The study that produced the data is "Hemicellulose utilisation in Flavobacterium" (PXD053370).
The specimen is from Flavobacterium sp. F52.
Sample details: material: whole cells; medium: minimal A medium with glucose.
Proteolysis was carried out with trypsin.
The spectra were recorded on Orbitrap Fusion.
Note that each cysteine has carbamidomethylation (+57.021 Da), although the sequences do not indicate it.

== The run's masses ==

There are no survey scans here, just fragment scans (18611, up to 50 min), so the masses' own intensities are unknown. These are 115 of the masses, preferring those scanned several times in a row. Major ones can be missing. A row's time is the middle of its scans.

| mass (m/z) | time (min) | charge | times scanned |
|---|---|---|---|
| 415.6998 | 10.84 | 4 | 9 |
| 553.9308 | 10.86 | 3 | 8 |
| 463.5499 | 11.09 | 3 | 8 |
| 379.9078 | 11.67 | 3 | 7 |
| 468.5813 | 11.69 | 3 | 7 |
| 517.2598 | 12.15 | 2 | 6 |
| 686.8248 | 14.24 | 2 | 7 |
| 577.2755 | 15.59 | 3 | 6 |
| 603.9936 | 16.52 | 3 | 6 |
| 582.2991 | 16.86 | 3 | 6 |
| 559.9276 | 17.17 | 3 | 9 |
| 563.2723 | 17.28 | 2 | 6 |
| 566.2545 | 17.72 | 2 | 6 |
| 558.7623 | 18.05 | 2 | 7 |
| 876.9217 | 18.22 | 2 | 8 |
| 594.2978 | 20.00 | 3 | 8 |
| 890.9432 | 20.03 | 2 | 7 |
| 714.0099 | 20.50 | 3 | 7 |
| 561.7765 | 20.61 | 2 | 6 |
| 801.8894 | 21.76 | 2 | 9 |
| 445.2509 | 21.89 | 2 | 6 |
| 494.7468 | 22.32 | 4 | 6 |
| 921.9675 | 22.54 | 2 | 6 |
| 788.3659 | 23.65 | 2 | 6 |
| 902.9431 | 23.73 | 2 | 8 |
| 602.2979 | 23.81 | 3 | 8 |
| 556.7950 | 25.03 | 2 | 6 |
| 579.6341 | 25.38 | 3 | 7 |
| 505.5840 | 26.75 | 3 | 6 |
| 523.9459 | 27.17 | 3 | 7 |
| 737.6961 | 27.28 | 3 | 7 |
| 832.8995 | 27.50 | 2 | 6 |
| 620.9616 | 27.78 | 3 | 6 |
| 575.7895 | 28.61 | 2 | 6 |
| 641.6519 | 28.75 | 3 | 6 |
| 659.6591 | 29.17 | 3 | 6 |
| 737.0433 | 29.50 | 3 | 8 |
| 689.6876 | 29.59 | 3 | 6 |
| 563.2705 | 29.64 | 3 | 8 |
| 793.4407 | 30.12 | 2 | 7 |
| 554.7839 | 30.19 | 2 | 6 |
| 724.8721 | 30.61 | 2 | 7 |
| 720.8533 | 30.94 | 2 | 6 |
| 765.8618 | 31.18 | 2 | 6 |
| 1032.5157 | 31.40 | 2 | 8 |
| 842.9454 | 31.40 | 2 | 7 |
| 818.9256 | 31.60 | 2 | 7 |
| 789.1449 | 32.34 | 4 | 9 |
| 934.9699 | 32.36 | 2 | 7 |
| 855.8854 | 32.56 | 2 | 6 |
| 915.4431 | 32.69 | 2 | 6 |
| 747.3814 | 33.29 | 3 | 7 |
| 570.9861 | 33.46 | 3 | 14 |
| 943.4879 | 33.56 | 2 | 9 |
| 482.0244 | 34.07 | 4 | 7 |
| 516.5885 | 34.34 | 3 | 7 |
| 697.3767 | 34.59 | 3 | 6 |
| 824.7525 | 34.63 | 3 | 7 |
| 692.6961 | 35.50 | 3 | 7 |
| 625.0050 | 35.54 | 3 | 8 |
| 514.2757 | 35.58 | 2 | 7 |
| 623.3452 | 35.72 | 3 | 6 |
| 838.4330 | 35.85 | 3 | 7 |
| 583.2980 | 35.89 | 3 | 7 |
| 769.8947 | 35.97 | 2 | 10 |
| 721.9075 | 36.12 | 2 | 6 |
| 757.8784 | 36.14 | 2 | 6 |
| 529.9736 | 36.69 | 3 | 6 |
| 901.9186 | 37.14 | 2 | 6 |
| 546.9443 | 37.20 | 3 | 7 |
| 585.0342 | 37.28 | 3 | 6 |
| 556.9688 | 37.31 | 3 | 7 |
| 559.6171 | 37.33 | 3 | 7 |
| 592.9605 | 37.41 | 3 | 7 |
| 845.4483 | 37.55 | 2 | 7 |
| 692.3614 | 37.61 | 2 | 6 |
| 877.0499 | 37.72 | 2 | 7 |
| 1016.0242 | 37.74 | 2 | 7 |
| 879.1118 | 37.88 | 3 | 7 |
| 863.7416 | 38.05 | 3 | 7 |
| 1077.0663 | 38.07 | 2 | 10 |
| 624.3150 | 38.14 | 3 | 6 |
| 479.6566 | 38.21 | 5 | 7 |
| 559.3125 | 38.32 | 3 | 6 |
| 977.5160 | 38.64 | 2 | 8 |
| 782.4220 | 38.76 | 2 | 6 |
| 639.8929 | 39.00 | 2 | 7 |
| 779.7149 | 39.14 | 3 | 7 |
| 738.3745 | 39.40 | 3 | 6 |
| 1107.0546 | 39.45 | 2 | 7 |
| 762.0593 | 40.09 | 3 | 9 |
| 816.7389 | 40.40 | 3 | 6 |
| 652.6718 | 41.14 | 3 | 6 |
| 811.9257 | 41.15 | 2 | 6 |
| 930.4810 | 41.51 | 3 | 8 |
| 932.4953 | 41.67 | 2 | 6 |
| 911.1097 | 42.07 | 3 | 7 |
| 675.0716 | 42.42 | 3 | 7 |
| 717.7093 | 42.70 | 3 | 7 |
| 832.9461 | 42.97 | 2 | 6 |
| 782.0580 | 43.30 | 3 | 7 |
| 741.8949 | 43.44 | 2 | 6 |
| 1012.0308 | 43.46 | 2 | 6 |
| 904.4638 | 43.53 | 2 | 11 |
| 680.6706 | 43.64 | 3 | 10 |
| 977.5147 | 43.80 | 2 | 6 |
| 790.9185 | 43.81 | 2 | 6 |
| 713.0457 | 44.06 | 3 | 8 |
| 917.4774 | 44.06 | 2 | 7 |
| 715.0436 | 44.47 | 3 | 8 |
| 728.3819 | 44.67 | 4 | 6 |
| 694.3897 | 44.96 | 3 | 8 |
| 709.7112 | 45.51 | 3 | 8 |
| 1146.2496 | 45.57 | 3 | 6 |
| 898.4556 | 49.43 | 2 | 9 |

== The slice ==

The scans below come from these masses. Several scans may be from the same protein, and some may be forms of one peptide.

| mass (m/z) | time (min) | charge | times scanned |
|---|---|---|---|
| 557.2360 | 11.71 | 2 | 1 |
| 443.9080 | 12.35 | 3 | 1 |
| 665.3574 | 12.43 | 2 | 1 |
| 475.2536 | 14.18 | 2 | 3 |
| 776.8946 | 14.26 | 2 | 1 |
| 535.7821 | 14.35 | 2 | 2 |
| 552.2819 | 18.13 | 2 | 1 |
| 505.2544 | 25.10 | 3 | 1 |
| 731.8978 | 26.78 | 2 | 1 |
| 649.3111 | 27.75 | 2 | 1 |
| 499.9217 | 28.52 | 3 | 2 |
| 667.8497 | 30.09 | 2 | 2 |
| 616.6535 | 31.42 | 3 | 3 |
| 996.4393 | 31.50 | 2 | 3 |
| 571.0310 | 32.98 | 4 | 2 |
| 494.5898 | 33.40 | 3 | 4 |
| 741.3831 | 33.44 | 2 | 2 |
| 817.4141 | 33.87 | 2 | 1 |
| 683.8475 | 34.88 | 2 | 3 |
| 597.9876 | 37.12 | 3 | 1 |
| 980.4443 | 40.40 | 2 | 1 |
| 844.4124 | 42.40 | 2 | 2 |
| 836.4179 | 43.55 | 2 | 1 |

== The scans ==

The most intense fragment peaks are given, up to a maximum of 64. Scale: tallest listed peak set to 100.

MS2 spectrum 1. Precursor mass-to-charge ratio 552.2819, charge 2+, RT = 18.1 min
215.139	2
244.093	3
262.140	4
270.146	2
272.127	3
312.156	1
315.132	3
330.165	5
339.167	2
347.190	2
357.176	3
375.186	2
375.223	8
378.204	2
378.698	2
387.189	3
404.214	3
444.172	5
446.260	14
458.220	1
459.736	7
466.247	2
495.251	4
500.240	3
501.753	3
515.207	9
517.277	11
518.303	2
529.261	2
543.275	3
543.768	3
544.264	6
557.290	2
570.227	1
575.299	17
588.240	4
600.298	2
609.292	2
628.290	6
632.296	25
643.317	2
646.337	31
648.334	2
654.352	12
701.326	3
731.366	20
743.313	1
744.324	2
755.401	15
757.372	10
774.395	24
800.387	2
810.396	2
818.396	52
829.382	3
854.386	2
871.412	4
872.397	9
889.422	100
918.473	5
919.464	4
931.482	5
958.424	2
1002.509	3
Likeliest peptide: TLDQAEALDK
Match probability: 0.99
Runners-up: -
Peak annotations:
y2+	262.140
y3+	375.223
y4+	446.260
y5+	575.299
y6+	646.337
y7+	774.395
y8+	889.422
y9+	1002.509
y9++	501.753
b2+	215.139
b3+	330.165
b4+	458.220
b5+	529.261
y5-H2O+	557.290
y7-NH3+	757.372
y7-H2O++	378.698
y8-H2O+	871.412
y8-NH3+	872.397
b3-H2O+	312.156
prec-H2O++	543.275
prec-NH3++	543.768
DQ internal	244.093
DQA internal	315.132
LDQ internal	357.176
DQAE internal	444.172

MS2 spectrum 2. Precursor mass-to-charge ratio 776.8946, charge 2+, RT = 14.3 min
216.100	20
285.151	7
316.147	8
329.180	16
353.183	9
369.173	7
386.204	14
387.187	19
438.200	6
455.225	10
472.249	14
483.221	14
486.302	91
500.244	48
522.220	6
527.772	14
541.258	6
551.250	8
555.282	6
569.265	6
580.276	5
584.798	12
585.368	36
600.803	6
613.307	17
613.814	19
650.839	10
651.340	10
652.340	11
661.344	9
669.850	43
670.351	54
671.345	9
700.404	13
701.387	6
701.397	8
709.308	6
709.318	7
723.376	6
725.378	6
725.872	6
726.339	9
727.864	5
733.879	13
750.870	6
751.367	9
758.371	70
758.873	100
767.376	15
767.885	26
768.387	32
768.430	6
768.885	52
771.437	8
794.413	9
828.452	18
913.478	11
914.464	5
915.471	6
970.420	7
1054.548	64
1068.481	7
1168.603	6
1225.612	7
Likeliest peptide: none found

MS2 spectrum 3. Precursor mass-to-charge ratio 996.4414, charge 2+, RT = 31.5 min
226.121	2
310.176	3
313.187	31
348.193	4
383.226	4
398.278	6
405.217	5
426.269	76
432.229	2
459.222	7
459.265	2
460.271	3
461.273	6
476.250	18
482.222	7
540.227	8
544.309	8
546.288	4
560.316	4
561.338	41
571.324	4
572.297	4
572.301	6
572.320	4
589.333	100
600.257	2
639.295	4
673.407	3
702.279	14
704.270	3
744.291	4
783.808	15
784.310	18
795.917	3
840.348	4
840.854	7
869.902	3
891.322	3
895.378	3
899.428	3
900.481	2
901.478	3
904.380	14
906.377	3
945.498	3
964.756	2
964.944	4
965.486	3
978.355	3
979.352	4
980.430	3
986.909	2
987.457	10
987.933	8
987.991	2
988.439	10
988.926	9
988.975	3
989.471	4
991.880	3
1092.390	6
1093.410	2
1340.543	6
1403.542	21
Likeliest peptide: ALQLYPDVNSM(+15.99)M(+15.99)DGDYK
Match probability: 0.99
Runners-up: -
Peak annotations:
y2+	310.176
y4+	482.222
y6+	744.291
y7+	891.322
y8+	978.355
y9+	1092.390
y12+	1403.542
y12++	702.279
y13++	783.808
y14++	840.348
y15++	904.380
b3+	313.187
b4+	426.269
b5+	589.333
b8+	900.481
y15-H2O++	895.378
b5-H2O+	571.324
b5-NH3+	572.301
a4+	398.278
a5+	561.338
prec-NH3++	987.933
y13++ isotope	784.310
y14++ isotope	840.854
y8+ isotope	979.352
prec-NH3++ isotope	988.439

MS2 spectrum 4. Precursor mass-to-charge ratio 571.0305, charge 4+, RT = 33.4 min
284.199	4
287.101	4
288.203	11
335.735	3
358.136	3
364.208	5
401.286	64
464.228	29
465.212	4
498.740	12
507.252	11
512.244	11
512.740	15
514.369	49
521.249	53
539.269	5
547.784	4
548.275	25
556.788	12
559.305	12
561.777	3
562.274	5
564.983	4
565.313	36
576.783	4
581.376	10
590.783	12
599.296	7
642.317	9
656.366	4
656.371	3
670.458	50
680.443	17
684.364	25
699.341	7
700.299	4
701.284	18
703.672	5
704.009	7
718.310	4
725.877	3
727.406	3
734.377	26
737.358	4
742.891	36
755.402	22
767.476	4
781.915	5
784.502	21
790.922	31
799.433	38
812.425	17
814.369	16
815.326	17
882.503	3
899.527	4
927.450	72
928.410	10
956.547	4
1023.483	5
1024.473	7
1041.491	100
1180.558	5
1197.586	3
Likeliest peptide: none found
Some peaks fit a peptide that may have been co-isolated: ILDRGEAGDNVGLLLR (3+), giving y2+ 288.203, y3+ 401.286, y4+ 514.369, y6+ 670.458, b6+ 684.364, b7+ 755.402, y7+ 784.502, b8+ 812.425, y8+ 899.527, b9+ 927.450, y9+ 956.547, b10+ 1041.491, b12+ 1197.586

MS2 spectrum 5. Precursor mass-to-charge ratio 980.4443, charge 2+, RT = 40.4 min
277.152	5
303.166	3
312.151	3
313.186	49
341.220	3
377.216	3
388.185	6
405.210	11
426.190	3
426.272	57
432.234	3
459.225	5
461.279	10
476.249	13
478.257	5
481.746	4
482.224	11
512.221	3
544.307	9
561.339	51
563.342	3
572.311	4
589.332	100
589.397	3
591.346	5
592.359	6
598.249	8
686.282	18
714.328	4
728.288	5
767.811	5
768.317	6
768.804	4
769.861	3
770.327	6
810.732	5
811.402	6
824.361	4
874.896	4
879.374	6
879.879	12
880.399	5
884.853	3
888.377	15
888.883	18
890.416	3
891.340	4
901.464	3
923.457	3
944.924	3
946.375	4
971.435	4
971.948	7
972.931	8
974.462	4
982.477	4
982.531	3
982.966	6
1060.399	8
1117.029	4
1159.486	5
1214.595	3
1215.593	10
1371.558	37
Relative to scan 3, the neutral mass is about 31.99 Da lighter. Recurring here: scan 3's b3+, b4+, b5+ and y4+. Shifted by that mass, divided by the ion's charge: scan 3's y8+ to 946.375, y9+ to 1060.399, y12+ to 1371.558, y12++ to 686.282, y13++ to 767.811.
Likeliest peptide: ALQLYPDVNSMMDGDYK
Match probability: 0.99
Runners-up: -
Peak annotations:
y4+	482.224
y6+	728.288
y8+	946.375
y9+	1060.399
y10+	1159.486
y12+	1371.558
y12++	686.282
y13++	767.811
y14++	824.361
y15++	888.377
y16++	944.924
b3+	313.186
b4+	426.272
b5+	589.332
y15-H2O++	879.374
y15-NH3++	879.879
b5-NH3+	572.311
b11-H2O+	1214.595
b11-NH3+	1215.593
a5+	561.339
prec-H2O++	971.435
prec-NH3++	971.948
LY internal	277.152
QLY internal	405.210
y13++ isotope	768.317
y15++ isotope	888.883

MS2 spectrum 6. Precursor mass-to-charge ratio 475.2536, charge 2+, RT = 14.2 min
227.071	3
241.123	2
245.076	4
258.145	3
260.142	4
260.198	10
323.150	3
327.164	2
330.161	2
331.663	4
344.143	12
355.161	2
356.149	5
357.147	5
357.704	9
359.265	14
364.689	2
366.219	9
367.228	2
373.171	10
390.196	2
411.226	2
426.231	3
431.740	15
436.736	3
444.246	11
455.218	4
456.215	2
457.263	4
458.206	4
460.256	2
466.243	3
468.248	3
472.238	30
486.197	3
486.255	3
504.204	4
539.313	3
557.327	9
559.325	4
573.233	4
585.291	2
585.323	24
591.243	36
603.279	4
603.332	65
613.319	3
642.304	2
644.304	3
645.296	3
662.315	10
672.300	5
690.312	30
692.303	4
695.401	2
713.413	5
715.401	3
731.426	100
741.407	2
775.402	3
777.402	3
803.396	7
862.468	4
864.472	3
Likeliest peptide: SMKEDVLK
Match probability: 0.99
Runners-up: -
Protein: DNA-binding response regulator, OmpR family, contains REC and winged-helix (WHTH) domain (ompR, A0AAC9GKC4, Flavobacterium anhuiense)
Peak annotations:
y2+	260.198
y3+	359.265
y5+	603.332
y6+	731.426
y6++	366.219
y7+	862.468
y7++	431.740
b5+	591.243
b6+	690.312
b7+	803.396
y4-NH3+	457.263
y5-H2O+	585.323
y6-H2O+	713.413
y6-NH3++	357.704
b4-H2O+	458.206
b5-H2O+	573.233
b6-H2O+	672.300
a6+	662.315
a7+	775.402
prec-H2O++	466.243
ED internal	245.076
KE internal	258.145
MK internal	260.142
EDV internal	344.143
KED-H2O internal	355.161
KED internal	373.171
KEDV internal	472.238

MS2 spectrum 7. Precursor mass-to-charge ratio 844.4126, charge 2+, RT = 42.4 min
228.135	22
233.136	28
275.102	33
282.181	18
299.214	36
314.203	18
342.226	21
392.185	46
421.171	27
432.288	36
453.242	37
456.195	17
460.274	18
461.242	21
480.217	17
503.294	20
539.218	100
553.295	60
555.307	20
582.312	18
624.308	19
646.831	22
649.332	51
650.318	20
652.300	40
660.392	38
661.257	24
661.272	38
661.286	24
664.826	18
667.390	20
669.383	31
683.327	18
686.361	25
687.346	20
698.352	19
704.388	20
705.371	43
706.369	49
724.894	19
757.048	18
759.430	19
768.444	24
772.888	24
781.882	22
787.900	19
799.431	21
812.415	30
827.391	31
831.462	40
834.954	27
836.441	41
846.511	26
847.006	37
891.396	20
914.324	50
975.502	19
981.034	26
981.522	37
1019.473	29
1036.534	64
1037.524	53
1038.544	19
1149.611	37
Likeliest peptide: DYLM(+15.99)LNDFEVTLAK
Match probability: 0.90
Runners-up: -
Protein: DNA-binding response regulator, OmpR family, contains REC and winged-helix (WHTH) domain (ompR, A0AAC9GKC4, Flavobacterium anhuiense)
Peak annotations:
y4+	432.288
y6+	660.392
y9+	1036.534
y10+	1149.611
y12++	705.371
b3+	392.185
b4+	539.218
b5+	652.300
y3-NH3+	314.203
y8-NH3++	453.242
a5+	624.308
prec-CH4SO++	812.415

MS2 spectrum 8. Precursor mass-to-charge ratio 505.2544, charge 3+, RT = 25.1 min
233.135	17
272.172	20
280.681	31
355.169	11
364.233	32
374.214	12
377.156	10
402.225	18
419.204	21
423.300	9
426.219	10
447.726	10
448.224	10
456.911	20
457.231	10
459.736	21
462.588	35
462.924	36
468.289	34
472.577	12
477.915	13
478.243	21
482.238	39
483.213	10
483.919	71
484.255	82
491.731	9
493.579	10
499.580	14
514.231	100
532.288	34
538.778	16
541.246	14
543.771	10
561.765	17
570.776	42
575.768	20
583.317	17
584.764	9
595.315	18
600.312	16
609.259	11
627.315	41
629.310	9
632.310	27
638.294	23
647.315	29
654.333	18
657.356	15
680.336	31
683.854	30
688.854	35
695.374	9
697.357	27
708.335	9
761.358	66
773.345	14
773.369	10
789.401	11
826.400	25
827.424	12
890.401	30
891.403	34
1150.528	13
Likeliest peptide: M(+15.99)LILHENDLM(+15.99)PR
Match probability: 0.99
Runners-up: -
Protein: DNA-binding response regulator, OmpR family, contains REC and winged-helix (WHTH) domain (ompR, A0AAC9GKC4, Flavobacterium anhuiense)
Peak annotations:
y2+	272.172
y3+	419.204
y4+	532.288
y5+	647.315
y6+	761.358
y7+	890.401
y8++	514.231
y9++	570.776
y10++	627.315
y11++	683.854
b3+	374.214
b8++	491.731
y4-CH4SO+	468.289
y5-CH4SO+	583.317
y5-H2O+	629.310
y6-CH4SO+	697.357
y7-CH4SO+	826.400
y9-CH4SO++	538.778
y9-H2O++	561.765
y10-CH4SO++	595.315
prec-CH4SO+++	483.919
prec-NH3+++	499.580
ILH internal	364.233
prec-CH4SO+++ isotope	484.255

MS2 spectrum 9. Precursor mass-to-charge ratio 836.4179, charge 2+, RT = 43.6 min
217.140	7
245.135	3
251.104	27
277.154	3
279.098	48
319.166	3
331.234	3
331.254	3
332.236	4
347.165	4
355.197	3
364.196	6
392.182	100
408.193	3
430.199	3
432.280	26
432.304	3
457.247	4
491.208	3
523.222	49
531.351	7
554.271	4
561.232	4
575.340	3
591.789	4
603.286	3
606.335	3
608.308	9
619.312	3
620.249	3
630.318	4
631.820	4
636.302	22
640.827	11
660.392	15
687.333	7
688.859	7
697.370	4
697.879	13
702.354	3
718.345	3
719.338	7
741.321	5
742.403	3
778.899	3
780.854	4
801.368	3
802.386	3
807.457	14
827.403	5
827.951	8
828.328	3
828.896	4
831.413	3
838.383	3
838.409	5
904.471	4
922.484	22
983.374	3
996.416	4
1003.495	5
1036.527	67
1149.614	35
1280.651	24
Against scan 7, the neutral mass is about 15.99 Da lighter. The peaks in common include that scan's b3+, y4+, y6+, y9+ and y10+. Shifted by that mass, divided by the ion's charge: that scan's b4+ to 523.222, b5+ to 636.302, y12++ to 697.370.
Likeliest peptide: DYLMLNDFEVTLAK
Match probability: 0.99
Runners-up: -
Protein: DNA-binding response regulator, OmpR family, contains REC and winged-helix (WHTH) domain (ompR, A0AAC9GKC4, Flavobacterium anhuiense)
Peak annotations:
y3+	331.234
y4+	432.280
y5+	531.351
y6+	660.392
y7+	807.457
y8+	922.484
y9+	1036.527
y10+	1149.614
y11+	1280.651
y11++	640.827
y12++	697.370
y13++	778.899
b2+	279.098
b3+	392.182
b4+	523.222
b5+	636.302
y8-H2O+	904.471
y11-H2O++	631.820
y12-NH3++	688.859
a2+	251.104
a5+	608.308
prec-H2O++	827.403
YL internal	277.154
YLM internal	408.193
DFEV internal	491.208

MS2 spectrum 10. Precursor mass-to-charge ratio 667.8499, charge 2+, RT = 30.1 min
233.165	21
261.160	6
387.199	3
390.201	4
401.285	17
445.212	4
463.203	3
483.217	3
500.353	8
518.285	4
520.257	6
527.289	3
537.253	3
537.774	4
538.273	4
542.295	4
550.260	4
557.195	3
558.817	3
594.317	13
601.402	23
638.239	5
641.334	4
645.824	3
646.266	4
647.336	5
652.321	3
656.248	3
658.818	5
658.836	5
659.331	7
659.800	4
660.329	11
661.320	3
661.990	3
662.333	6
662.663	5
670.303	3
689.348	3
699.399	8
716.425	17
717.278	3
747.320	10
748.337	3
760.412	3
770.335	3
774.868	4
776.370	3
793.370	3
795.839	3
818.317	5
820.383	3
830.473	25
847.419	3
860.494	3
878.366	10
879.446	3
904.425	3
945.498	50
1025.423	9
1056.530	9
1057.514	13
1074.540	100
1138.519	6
Likeliest peptide: FIEDNDTVIIR
Match probability: 0.99
Runners-up: -
Protein: fumarylacetoacetase (NU08_1983, A0A444VZT2, Flavobacterium anhuiense)
Peak annotations:
y3+	401.285
y4+	500.353
y5+	601.402
y6+	716.425
y7+	830.473
y8+	945.498
y9+	1074.540
y9++	537.774
y10++	594.317
b2+	261.160
b3+	390.201
y6-NH3+	699.399
y9-H2O+	1056.530
y9-NH3+	1057.514
b6-NH3+	717.278
b7-NH3+	818.317
a2+	233.165
prec-H2O++	658.836
prec-NH3++	659.331
y9++ isotope	538.273

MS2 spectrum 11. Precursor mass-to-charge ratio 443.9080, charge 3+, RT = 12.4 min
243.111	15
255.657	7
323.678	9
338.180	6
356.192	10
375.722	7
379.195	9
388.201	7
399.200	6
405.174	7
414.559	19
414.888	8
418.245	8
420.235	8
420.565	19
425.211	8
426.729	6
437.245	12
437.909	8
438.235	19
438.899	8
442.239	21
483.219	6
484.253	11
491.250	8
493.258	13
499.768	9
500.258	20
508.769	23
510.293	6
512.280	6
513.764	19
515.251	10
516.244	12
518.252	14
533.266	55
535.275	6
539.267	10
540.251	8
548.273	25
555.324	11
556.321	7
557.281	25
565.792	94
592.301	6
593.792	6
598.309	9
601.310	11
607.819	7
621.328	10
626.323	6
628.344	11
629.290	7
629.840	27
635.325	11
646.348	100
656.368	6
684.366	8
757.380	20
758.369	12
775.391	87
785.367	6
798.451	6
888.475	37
Likeliest peptide: AKNQLELDRDK
Match probability: 0.99
Runners-up: -
Peak annotations:
y3+	418.245
y4+	533.266
y5+	646.348
y5++	323.678
y6+	775.391
y6++	388.201
y7+	888.475
y8++	508.769
y9++	565.792
y10++	629.840
b4+	442.239
b5+	555.324
b6+	684.366
b10++	592.301
y4-H2O+	515.251
y4-NH3+	516.244
y5-H2O+	628.344
y6-H2O+	757.380
y6-NH3+	758.369
y6-H2O++	379.195
y8-H2O++	499.768
y8-NH3++	500.258
y9-NH3++	557.281
y10-NH3++	621.328
b4-NH3+	425.211
a6+	656.368
prec-H2O+++	437.909
prec-NH3+++	438.235
NQL internal	356.192

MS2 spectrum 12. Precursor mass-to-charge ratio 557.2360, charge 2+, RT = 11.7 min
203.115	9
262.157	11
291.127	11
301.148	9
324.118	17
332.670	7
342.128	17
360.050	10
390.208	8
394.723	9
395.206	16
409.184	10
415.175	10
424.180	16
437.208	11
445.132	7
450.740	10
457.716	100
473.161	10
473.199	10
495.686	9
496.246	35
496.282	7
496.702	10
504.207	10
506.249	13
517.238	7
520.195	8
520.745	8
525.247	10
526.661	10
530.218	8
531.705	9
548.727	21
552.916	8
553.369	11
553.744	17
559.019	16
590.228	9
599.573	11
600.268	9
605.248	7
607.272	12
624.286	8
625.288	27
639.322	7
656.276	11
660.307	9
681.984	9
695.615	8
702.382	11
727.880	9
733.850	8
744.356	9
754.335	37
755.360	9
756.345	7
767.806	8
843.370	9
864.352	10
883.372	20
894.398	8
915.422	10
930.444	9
Likeliest peptide: ETEEETGYR
Match probability: 0.99
Runners-up: -
Protein: GDP-mannose pyrophosphatase (SAMN02927916_1690, A0ABY0LKP8, Flavobacterium anhuiense)
Peak annotations:
y3+	395.206
y4+	496.246
y5+	625.288
y6+	754.335
y7+	883.372
y5-H2O+	607.272
b3-H2O+	342.128
prec-NH3++	548.727

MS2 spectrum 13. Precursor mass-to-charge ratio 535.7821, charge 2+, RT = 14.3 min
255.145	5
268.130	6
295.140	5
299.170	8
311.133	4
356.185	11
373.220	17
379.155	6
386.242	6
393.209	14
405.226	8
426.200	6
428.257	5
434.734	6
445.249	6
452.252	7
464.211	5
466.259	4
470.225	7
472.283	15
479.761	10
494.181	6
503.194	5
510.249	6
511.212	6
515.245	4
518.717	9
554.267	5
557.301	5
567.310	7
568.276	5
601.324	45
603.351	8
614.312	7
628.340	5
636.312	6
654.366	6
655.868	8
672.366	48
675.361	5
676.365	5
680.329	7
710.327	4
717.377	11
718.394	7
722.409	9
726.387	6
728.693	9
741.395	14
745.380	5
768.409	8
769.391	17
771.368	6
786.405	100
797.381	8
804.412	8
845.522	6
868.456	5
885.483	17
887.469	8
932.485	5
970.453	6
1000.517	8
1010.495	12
Likeliest peptide: ANVNAEVTPR
Match probability: 0.99
Runners-up: -
Protein: Succinyl-diaminopimelate desuccinylase (dapE, A0AAC9GLL2, Flavobacterium anhuiense)
Peak annotations:
y3+	373.220
y4+	472.283
y5+	601.324
y6+	672.366
y7+	786.405
y8+	885.483
y2-NH3+	255.145
y6-H2O+	654.366
y7-H2O+	768.409
y7-NH3+	769.391
y8-NH3+	868.456
y8-NH3++	434.734
b3-NH3+	268.130
b7-H2O+	680.329

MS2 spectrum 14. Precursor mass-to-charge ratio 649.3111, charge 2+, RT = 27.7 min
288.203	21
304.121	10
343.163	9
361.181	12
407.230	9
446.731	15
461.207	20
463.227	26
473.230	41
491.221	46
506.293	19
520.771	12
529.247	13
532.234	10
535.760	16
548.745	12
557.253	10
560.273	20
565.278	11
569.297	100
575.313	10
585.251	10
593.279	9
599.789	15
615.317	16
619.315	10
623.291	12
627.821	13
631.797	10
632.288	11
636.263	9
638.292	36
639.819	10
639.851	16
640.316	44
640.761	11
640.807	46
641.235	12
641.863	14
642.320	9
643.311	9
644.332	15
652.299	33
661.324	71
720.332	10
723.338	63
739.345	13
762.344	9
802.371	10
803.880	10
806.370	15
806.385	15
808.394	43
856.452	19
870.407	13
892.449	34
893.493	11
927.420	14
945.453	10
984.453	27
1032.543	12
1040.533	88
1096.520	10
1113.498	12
Likeliest peptide: IAEGGFASFNER
Match probability: 0.99
Runners-up: -
Peak annotations:
y4+	565.278
y5+	652.299
y6+	723.338
y7+	870.407
y8+	927.420
y9+	984.453
y10+	1113.498
y10++	557.253
y10-NH3++	548.745
prec-H2O++	640.316
prec-NH3++	640.807

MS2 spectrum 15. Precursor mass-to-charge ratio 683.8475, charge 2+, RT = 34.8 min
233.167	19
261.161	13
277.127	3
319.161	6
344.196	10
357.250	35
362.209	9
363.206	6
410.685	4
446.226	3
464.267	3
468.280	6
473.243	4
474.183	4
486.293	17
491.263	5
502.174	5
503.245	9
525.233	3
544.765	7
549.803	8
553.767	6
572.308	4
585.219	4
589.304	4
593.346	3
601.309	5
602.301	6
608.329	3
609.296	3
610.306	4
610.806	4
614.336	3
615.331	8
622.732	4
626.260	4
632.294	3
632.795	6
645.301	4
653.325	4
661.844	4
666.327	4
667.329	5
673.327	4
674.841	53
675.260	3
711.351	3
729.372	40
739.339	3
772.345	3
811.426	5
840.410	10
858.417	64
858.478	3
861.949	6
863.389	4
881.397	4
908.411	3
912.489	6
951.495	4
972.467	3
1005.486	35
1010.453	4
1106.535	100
Likeliest peptide: FLTFQDEEPIK
Match probability: 0.99
Runners-up: -
Protein: DNA-binding response regulator, OmpR family, contains REC and winged-helix (WHTH) domain (ompR, A0AAC9GKC4, Flavobacterium anhuiense)
Peak annotations:
y3+	357.250
y4+	486.293
y5+	615.331
y7+	858.417
y8+	1005.486
y8++	503.245
y9+	1106.535
y9++	553.767
y10++	610.306
b2+	261.161
b3+	362.209
b7+	881.397
b8+	1010.453
y4-H2O+	468.280
y7-H2O+	840.410
y9-H2O++	544.765
y10-H2O++	601.309
b3-H2O+	344.196
b4-H2O+	491.263
b7-H2O+	863.389
a2+	233.167
prec-H2O++	674.841
QDEE internal	502.174
y10++ isotope	610.806

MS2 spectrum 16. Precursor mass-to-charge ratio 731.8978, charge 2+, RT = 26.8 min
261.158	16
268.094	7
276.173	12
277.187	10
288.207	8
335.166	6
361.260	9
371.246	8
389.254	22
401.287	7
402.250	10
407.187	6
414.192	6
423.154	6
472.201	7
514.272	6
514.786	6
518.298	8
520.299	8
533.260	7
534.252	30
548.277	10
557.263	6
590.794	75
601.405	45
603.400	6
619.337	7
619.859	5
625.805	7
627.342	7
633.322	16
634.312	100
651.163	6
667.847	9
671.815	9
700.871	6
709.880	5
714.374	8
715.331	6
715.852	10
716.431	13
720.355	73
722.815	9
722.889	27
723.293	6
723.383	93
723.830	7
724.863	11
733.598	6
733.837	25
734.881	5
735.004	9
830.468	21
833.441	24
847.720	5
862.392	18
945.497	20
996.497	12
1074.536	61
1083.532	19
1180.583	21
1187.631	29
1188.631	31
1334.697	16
Compared with scan 10, the neutral mass is about 128.10 Da heavier. The peaks in common include that scan's y3+, y5+, y6+, y7+, y8+ and y9+. Moved by the same mass: that scan's b2+ to 389.254 (b3+ here), b3+ to 518.298 (b4+ here).
Likeliest peptide: KFIEDNDTVIIR
Match probability: 0.99
Runners-up: -
Protein: fumarylacetoacetase (NU08_1983, A0A444VZT2, Flavobacterium anhuiense)
Peak annotations:
y2+	288.207
y3+	401.287
y5+	601.405
y6+	716.431
y7+	830.468
y8+	945.497
y9+	1074.536
y10+	1187.631
y11+	1334.697
y11++	667.847
b2+	276.173
b3+	389.254
b4+	518.298
b5+	633.322
b7+	862.392
b3-H2O+	371.246
a3+	361.260
prec-H2O++	722.889
prec-NH3++	723.383
IEDN internal	472.201
y10+ isotope	1188.631

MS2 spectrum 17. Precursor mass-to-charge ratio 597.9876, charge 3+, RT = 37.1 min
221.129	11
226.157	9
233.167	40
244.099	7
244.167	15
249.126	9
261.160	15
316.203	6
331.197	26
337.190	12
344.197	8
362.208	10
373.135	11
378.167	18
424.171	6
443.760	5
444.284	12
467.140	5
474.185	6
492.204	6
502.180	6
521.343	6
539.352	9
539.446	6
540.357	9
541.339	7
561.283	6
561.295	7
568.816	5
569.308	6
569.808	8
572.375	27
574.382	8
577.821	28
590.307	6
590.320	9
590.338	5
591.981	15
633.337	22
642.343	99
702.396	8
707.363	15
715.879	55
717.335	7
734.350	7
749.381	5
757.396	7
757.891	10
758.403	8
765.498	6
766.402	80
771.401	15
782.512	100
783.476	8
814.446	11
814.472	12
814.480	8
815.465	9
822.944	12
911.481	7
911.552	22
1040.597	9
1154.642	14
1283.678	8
Relative to scan 15, this peptide measures about 425.26 Da heavier. The peaks in common include that scan's b2+ and b3+. Moved by the same mass, divided by the ion's charge: that scan's y3+ to 782.512 (y7+ here), y4+ to 911.552 (y8+ here), y5+ to 1040.597 (y9+ here), y7+ to 1283.678 (y11+ here), y8++ to 715.879 (y12++ here).
Likeliest peptide: FLTFQDEEPIKLSPK
Match probability: 0.99
Runners-up: -
Protein: DNA-binding response regulator, OmpR family, contains REC and winged-helix (WHTH) domain (ompR, A0AAC9GKC4, Flavobacterium anhuiense)
Peak annotations:
y2+	244.167
y3+	331.197
y4+	444.284
y5+	572.375
y7+	782.512
y8+	911.552
y9+	1040.597
y11+	1283.678
y11++	642.343
y12++	715.879
y13++	766.402
y14++	822.944
b2+	261.160
b3+	362.208
y10-H2O++	569.308
y10-NH3++	569.808
y11-H2O++	633.337
y12-NH3++	707.363
y13-H2O++	757.396
y13-NH3++	757.891
b3-H2O+	344.197
b6-H2O+	734.350
a2+	233.167
prec-H2O+++	591.981
QDE internal	373.135
TFQD internal	492.204
QDEE internal	502.180
PIKLS internal	539.352

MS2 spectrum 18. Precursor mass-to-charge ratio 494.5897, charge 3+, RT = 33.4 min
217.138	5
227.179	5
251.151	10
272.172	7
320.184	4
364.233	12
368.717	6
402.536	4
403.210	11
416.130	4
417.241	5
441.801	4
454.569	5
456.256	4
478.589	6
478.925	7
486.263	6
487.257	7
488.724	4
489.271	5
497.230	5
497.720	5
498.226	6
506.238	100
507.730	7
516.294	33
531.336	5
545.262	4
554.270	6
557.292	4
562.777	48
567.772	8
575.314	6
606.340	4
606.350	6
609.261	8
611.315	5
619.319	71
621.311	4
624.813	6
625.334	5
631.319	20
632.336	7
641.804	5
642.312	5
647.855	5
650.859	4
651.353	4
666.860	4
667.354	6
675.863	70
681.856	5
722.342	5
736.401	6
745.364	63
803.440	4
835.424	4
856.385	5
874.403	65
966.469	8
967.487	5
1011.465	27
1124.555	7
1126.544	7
Likeliest peptide: MLILHENDLMPR
Match probability: 0.99
Runners-up: -
Protein: DNA-binding response regulator, OmpR family, contains REC and winged-helix (WHTH) domain (ompR, A0AAC9GKC4, Flavobacterium anhuiense)
Peak annotations:
y2+	272.172
y3+	403.210
y4+	516.294
y5+	631.319
y6+	745.364
y7+	874.403
y8+	1011.465
y8++	506.238
y9+	1124.555
y9++	562.777
y10++	619.319
y11++	675.863
b8+	966.469
y7-H2O+	856.385
y8-H2O++	497.230
y8-NH3++	497.720
y9-NH3++	554.270
y11-H2O++	666.860
y11-NH3++	667.354
a2+	217.138
LH internal	251.151
ILH internal	364.233

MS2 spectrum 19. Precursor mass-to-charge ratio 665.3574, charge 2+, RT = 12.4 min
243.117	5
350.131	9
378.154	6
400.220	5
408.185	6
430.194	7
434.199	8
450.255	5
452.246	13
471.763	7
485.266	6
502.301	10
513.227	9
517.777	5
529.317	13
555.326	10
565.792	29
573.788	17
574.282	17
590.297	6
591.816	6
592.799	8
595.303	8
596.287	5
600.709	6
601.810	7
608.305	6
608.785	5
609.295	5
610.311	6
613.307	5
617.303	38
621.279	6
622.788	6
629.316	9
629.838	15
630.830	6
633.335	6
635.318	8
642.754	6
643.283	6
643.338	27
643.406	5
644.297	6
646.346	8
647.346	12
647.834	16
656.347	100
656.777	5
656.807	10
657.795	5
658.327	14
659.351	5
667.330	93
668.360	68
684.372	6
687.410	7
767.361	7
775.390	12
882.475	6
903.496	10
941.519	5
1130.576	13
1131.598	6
Same neutral mass as scan 11, at another charge and at about the same time. The peaks in common include that scan's b5+, b6+, y5+, y6+, y9++ and y10++.
Likeliest peptide: AKNQLELDRDK
Match probability: 0.90
Runners-up: -
Peak annotations:
y5+	646.346
y6+	775.390
y9+	1130.576
y9++	565.792
y10++	629.838
b5+	555.326
b6+	684.372
y5-NH3+	629.316
b6-NH3+	667.330
prec-H2O++	656.347

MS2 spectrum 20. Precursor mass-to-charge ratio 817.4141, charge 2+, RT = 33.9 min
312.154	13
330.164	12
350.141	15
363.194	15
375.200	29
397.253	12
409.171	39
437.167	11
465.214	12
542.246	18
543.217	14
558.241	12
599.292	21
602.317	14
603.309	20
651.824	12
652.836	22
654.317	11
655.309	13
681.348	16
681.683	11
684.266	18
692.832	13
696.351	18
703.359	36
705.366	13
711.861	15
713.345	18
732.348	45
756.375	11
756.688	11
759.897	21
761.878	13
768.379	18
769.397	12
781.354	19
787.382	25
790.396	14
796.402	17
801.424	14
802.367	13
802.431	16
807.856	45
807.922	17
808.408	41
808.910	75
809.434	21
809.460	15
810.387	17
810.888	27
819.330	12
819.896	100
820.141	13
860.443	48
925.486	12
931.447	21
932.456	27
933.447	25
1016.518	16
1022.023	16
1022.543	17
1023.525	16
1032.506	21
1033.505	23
Likeliest peptide: DLTTETIKEIDAER
Match probability: 0.99
Runners-up: -
Peak annotations:
y3+	375.200
y5+	603.309
y6+	732.348
y7+	860.443
y10++	602.317
y11++	652.836
y12++	703.359
y13++	759.897
b3+	330.164
b3-H2O+	312.154
b5-H2O+	542.246
b7-H2O+	756.375
prec-H2O++	808.408
prec-NH3++	808.910

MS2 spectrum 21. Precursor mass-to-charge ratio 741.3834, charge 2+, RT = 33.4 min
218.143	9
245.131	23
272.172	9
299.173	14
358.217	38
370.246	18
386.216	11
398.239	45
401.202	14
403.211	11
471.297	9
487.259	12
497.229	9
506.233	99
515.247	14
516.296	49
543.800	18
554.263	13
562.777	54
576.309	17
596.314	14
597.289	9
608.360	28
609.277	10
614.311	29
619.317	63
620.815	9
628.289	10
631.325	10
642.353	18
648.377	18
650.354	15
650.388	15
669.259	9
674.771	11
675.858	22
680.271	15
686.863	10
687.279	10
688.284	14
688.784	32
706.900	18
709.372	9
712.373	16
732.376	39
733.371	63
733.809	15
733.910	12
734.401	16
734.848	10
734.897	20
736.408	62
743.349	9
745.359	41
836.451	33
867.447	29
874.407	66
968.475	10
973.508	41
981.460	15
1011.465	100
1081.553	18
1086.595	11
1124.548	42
Same neutral mass as scan 18, in a different charge state and at about the same time. The peaks in common include scan 18's y6+, y7+, y8+, y8++, y9+, y9++, y10++ and y11++.
Likeliest peptide: MLILHENDLMPR
Match probability: 0.99
Runners-up: -
Protein: DNA-binding response regulator, OmpR family, contains REC and winged-helix (WHTH) domain (ompR, A0AAC9GKC4, Flavobacterium anhuiense)
Peak annotations:
y2+	272.172
y3+	403.211
y4+	516.296
y5+	631.325
y6+	745.359
y7+	874.407
y8+	1011.465
y8++	506.233
y9+	1124.548
y9++	562.777
y10++	619.317
y11++	675.858
b2+	245.131
b3+	358.217
b4+	471.297
b5+	608.360
y8-H2O++	497.229
y9-NH3++	554.263
b10-NH3++	597.289
prec-H2O++	732.376
Probable co-eluting peptide: DALTNVMPHVEVR (2+), giving b4+ 401.202, b5+ 515.247, b6+ 614.311, y6+ 736.408, y7+ 867.447

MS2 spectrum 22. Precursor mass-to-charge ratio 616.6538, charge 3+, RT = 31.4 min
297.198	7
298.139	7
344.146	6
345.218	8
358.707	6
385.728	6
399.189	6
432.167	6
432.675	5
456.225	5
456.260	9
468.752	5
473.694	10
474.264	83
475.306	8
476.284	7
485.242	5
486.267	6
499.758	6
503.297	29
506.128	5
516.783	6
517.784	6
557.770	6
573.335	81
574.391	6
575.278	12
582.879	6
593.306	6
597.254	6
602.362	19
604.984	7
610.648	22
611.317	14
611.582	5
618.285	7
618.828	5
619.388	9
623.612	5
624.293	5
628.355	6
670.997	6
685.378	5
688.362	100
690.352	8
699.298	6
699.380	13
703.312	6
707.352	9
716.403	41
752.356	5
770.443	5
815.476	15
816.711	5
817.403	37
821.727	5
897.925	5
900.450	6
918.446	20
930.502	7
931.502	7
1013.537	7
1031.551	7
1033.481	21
Likeliest peptide: KLNFVNVDTEDVEVAR
Match probability: 0.99
Runners-up: -
Peak annotations:
y3+	345.218
y4+	474.264
y5+	573.335
y6+	688.362
y7+	817.403
y8+	918.446
y9+	1033.481
b4+	503.297
b5+	602.362
b6+	716.403
b6++	358.707
b7+	815.476
b8+	930.502
b9+	1031.551
b13++	752.356
y4-H2O+	456.260
y8-H2O+	900.450
y10-H2O++	557.770
b4-NH3+	486.267
b6-NH3+	699.380
b9-H2O+	1013.537
prec-H2O+++	610.648
EDV internal	344.146
b8+ isotope	931.502

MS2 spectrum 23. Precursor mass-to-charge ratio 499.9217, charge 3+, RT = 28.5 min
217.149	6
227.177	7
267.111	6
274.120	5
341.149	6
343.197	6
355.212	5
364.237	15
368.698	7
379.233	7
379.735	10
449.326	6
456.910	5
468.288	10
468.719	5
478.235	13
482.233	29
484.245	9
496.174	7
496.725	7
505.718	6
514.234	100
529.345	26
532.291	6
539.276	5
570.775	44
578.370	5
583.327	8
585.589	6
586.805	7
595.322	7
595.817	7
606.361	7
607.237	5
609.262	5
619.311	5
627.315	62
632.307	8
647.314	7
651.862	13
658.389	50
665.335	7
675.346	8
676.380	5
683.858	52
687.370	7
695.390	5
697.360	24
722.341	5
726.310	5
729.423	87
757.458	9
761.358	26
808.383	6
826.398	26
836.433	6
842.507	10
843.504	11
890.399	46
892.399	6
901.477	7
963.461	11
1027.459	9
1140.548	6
Compared with scan 8, this peptide measures about 16.00 Da lighter. Recurring here: that scan's y4+, y5+, y6+, y7+, y8++, y9++, y10++ and y11++.
Likeliest peptide: MLILHENDLM(+15.99)PR
Match probability: 0.99
Runners-up: -
Protein: DNA-binding response regulator, OmpR family, contains REC and winged-helix (WHTH) domain (ompR, A0AAC9GKC4, Flavobacterium anhuiense)
Peak annotations:
y4+	532.291
y5+	647.314
y6+	761.358
y7+	890.399
y8+	1027.459
y8++	514.234
y9+	1140.548
y9++	570.775
y10++	627.315
y11++	683.858
y4-CH4SO+	468.288
y6-CH4SO+	697.360
y7-CH4SO+	826.398
y8-CH4SO+	963.461
y8-CH4SO++	482.233
y8-NH3++	505.718
y10-CH4SO++	595.322
y11-CH4SO++	651.862
y11-NH3++	675.346
HEND internal	496.174
Probable co-eluting peptide: SAIAEGLALR (2+), giving b4+ 343.197, y5+ 529.345, y6+ 658.389, y7+ 729.423, y8+ 842.507

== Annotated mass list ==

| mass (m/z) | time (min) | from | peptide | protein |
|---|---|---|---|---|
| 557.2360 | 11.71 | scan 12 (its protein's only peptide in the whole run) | ETEEETGYR | GDP-mannose pyrophosphatase (A0ABY0LKP8) (rests on one peptide) |
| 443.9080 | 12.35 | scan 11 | AKNQLELDRDK | - |
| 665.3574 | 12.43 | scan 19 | AKNQLELDRDK | - |
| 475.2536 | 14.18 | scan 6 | SMKEDVLK | ompR |
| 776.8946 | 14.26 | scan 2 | unlabelled | - |
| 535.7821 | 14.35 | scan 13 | ANVNAEVTPR | dapE |
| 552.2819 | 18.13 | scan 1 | TLDQAEALDK | - |
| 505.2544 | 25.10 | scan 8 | M(+15.99)LILHENDLM(+15.99)PR | ompR |
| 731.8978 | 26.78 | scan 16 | KFIEDNDTVIIR | fumarylacetoacetase (A0A444VZT2) |
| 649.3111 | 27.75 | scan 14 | IAEGGFASFNER | - |
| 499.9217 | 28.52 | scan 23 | MLILHENDLM(+15.99)PR | ompR |
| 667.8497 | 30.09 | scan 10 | FIEDNDTVIIR | fumarylacetoacetase (A0A444VZT2) |
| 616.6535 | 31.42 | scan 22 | KLNFVNVDTEDVEVAR | - |
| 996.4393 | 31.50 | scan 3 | ALQLYPDVNSM(+15.99)M(+15.99)DGDYK | - |
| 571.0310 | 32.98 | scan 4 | unlabelled | - |
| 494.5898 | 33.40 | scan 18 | MLILHENDLMPR | ompR |
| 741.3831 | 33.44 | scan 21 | MLILHENDLMPR | ompR |
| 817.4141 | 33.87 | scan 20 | DLTTETIKEIDAER | - |
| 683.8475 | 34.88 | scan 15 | FLTFQDEEPIK | ompR |
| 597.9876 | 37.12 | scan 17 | FLTFQDEEPIKLSPK | ompR |
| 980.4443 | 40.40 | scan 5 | ALQLYPDVNSMMDGDYK | - |
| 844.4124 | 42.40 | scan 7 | DYLM(+15.99)LNDFEVTLAK | ompR |
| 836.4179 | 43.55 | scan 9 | DYLMLNDFEVTLAK | ompR |

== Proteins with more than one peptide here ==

- Scans 6, 7, 8, 9, 15, 17, 18, 21 and 23: 5 peptides of DNA-binding response regulator, OmpR family, contains REC and winged-helix (WHTH) domain (ompR, A0AAC9GKC4, Flavobacterium anhuiense). These scans cover residues 23-36, 87-94, 150-164 and 171-182 of its 238 residues.
- Scans 10 and 16: 2 peptides of fumarylacetoacetase (NU08_1983, A0A444VZT2, Flavobacterium anhuiense). These scans cover residues 390-401 of its 427 residues.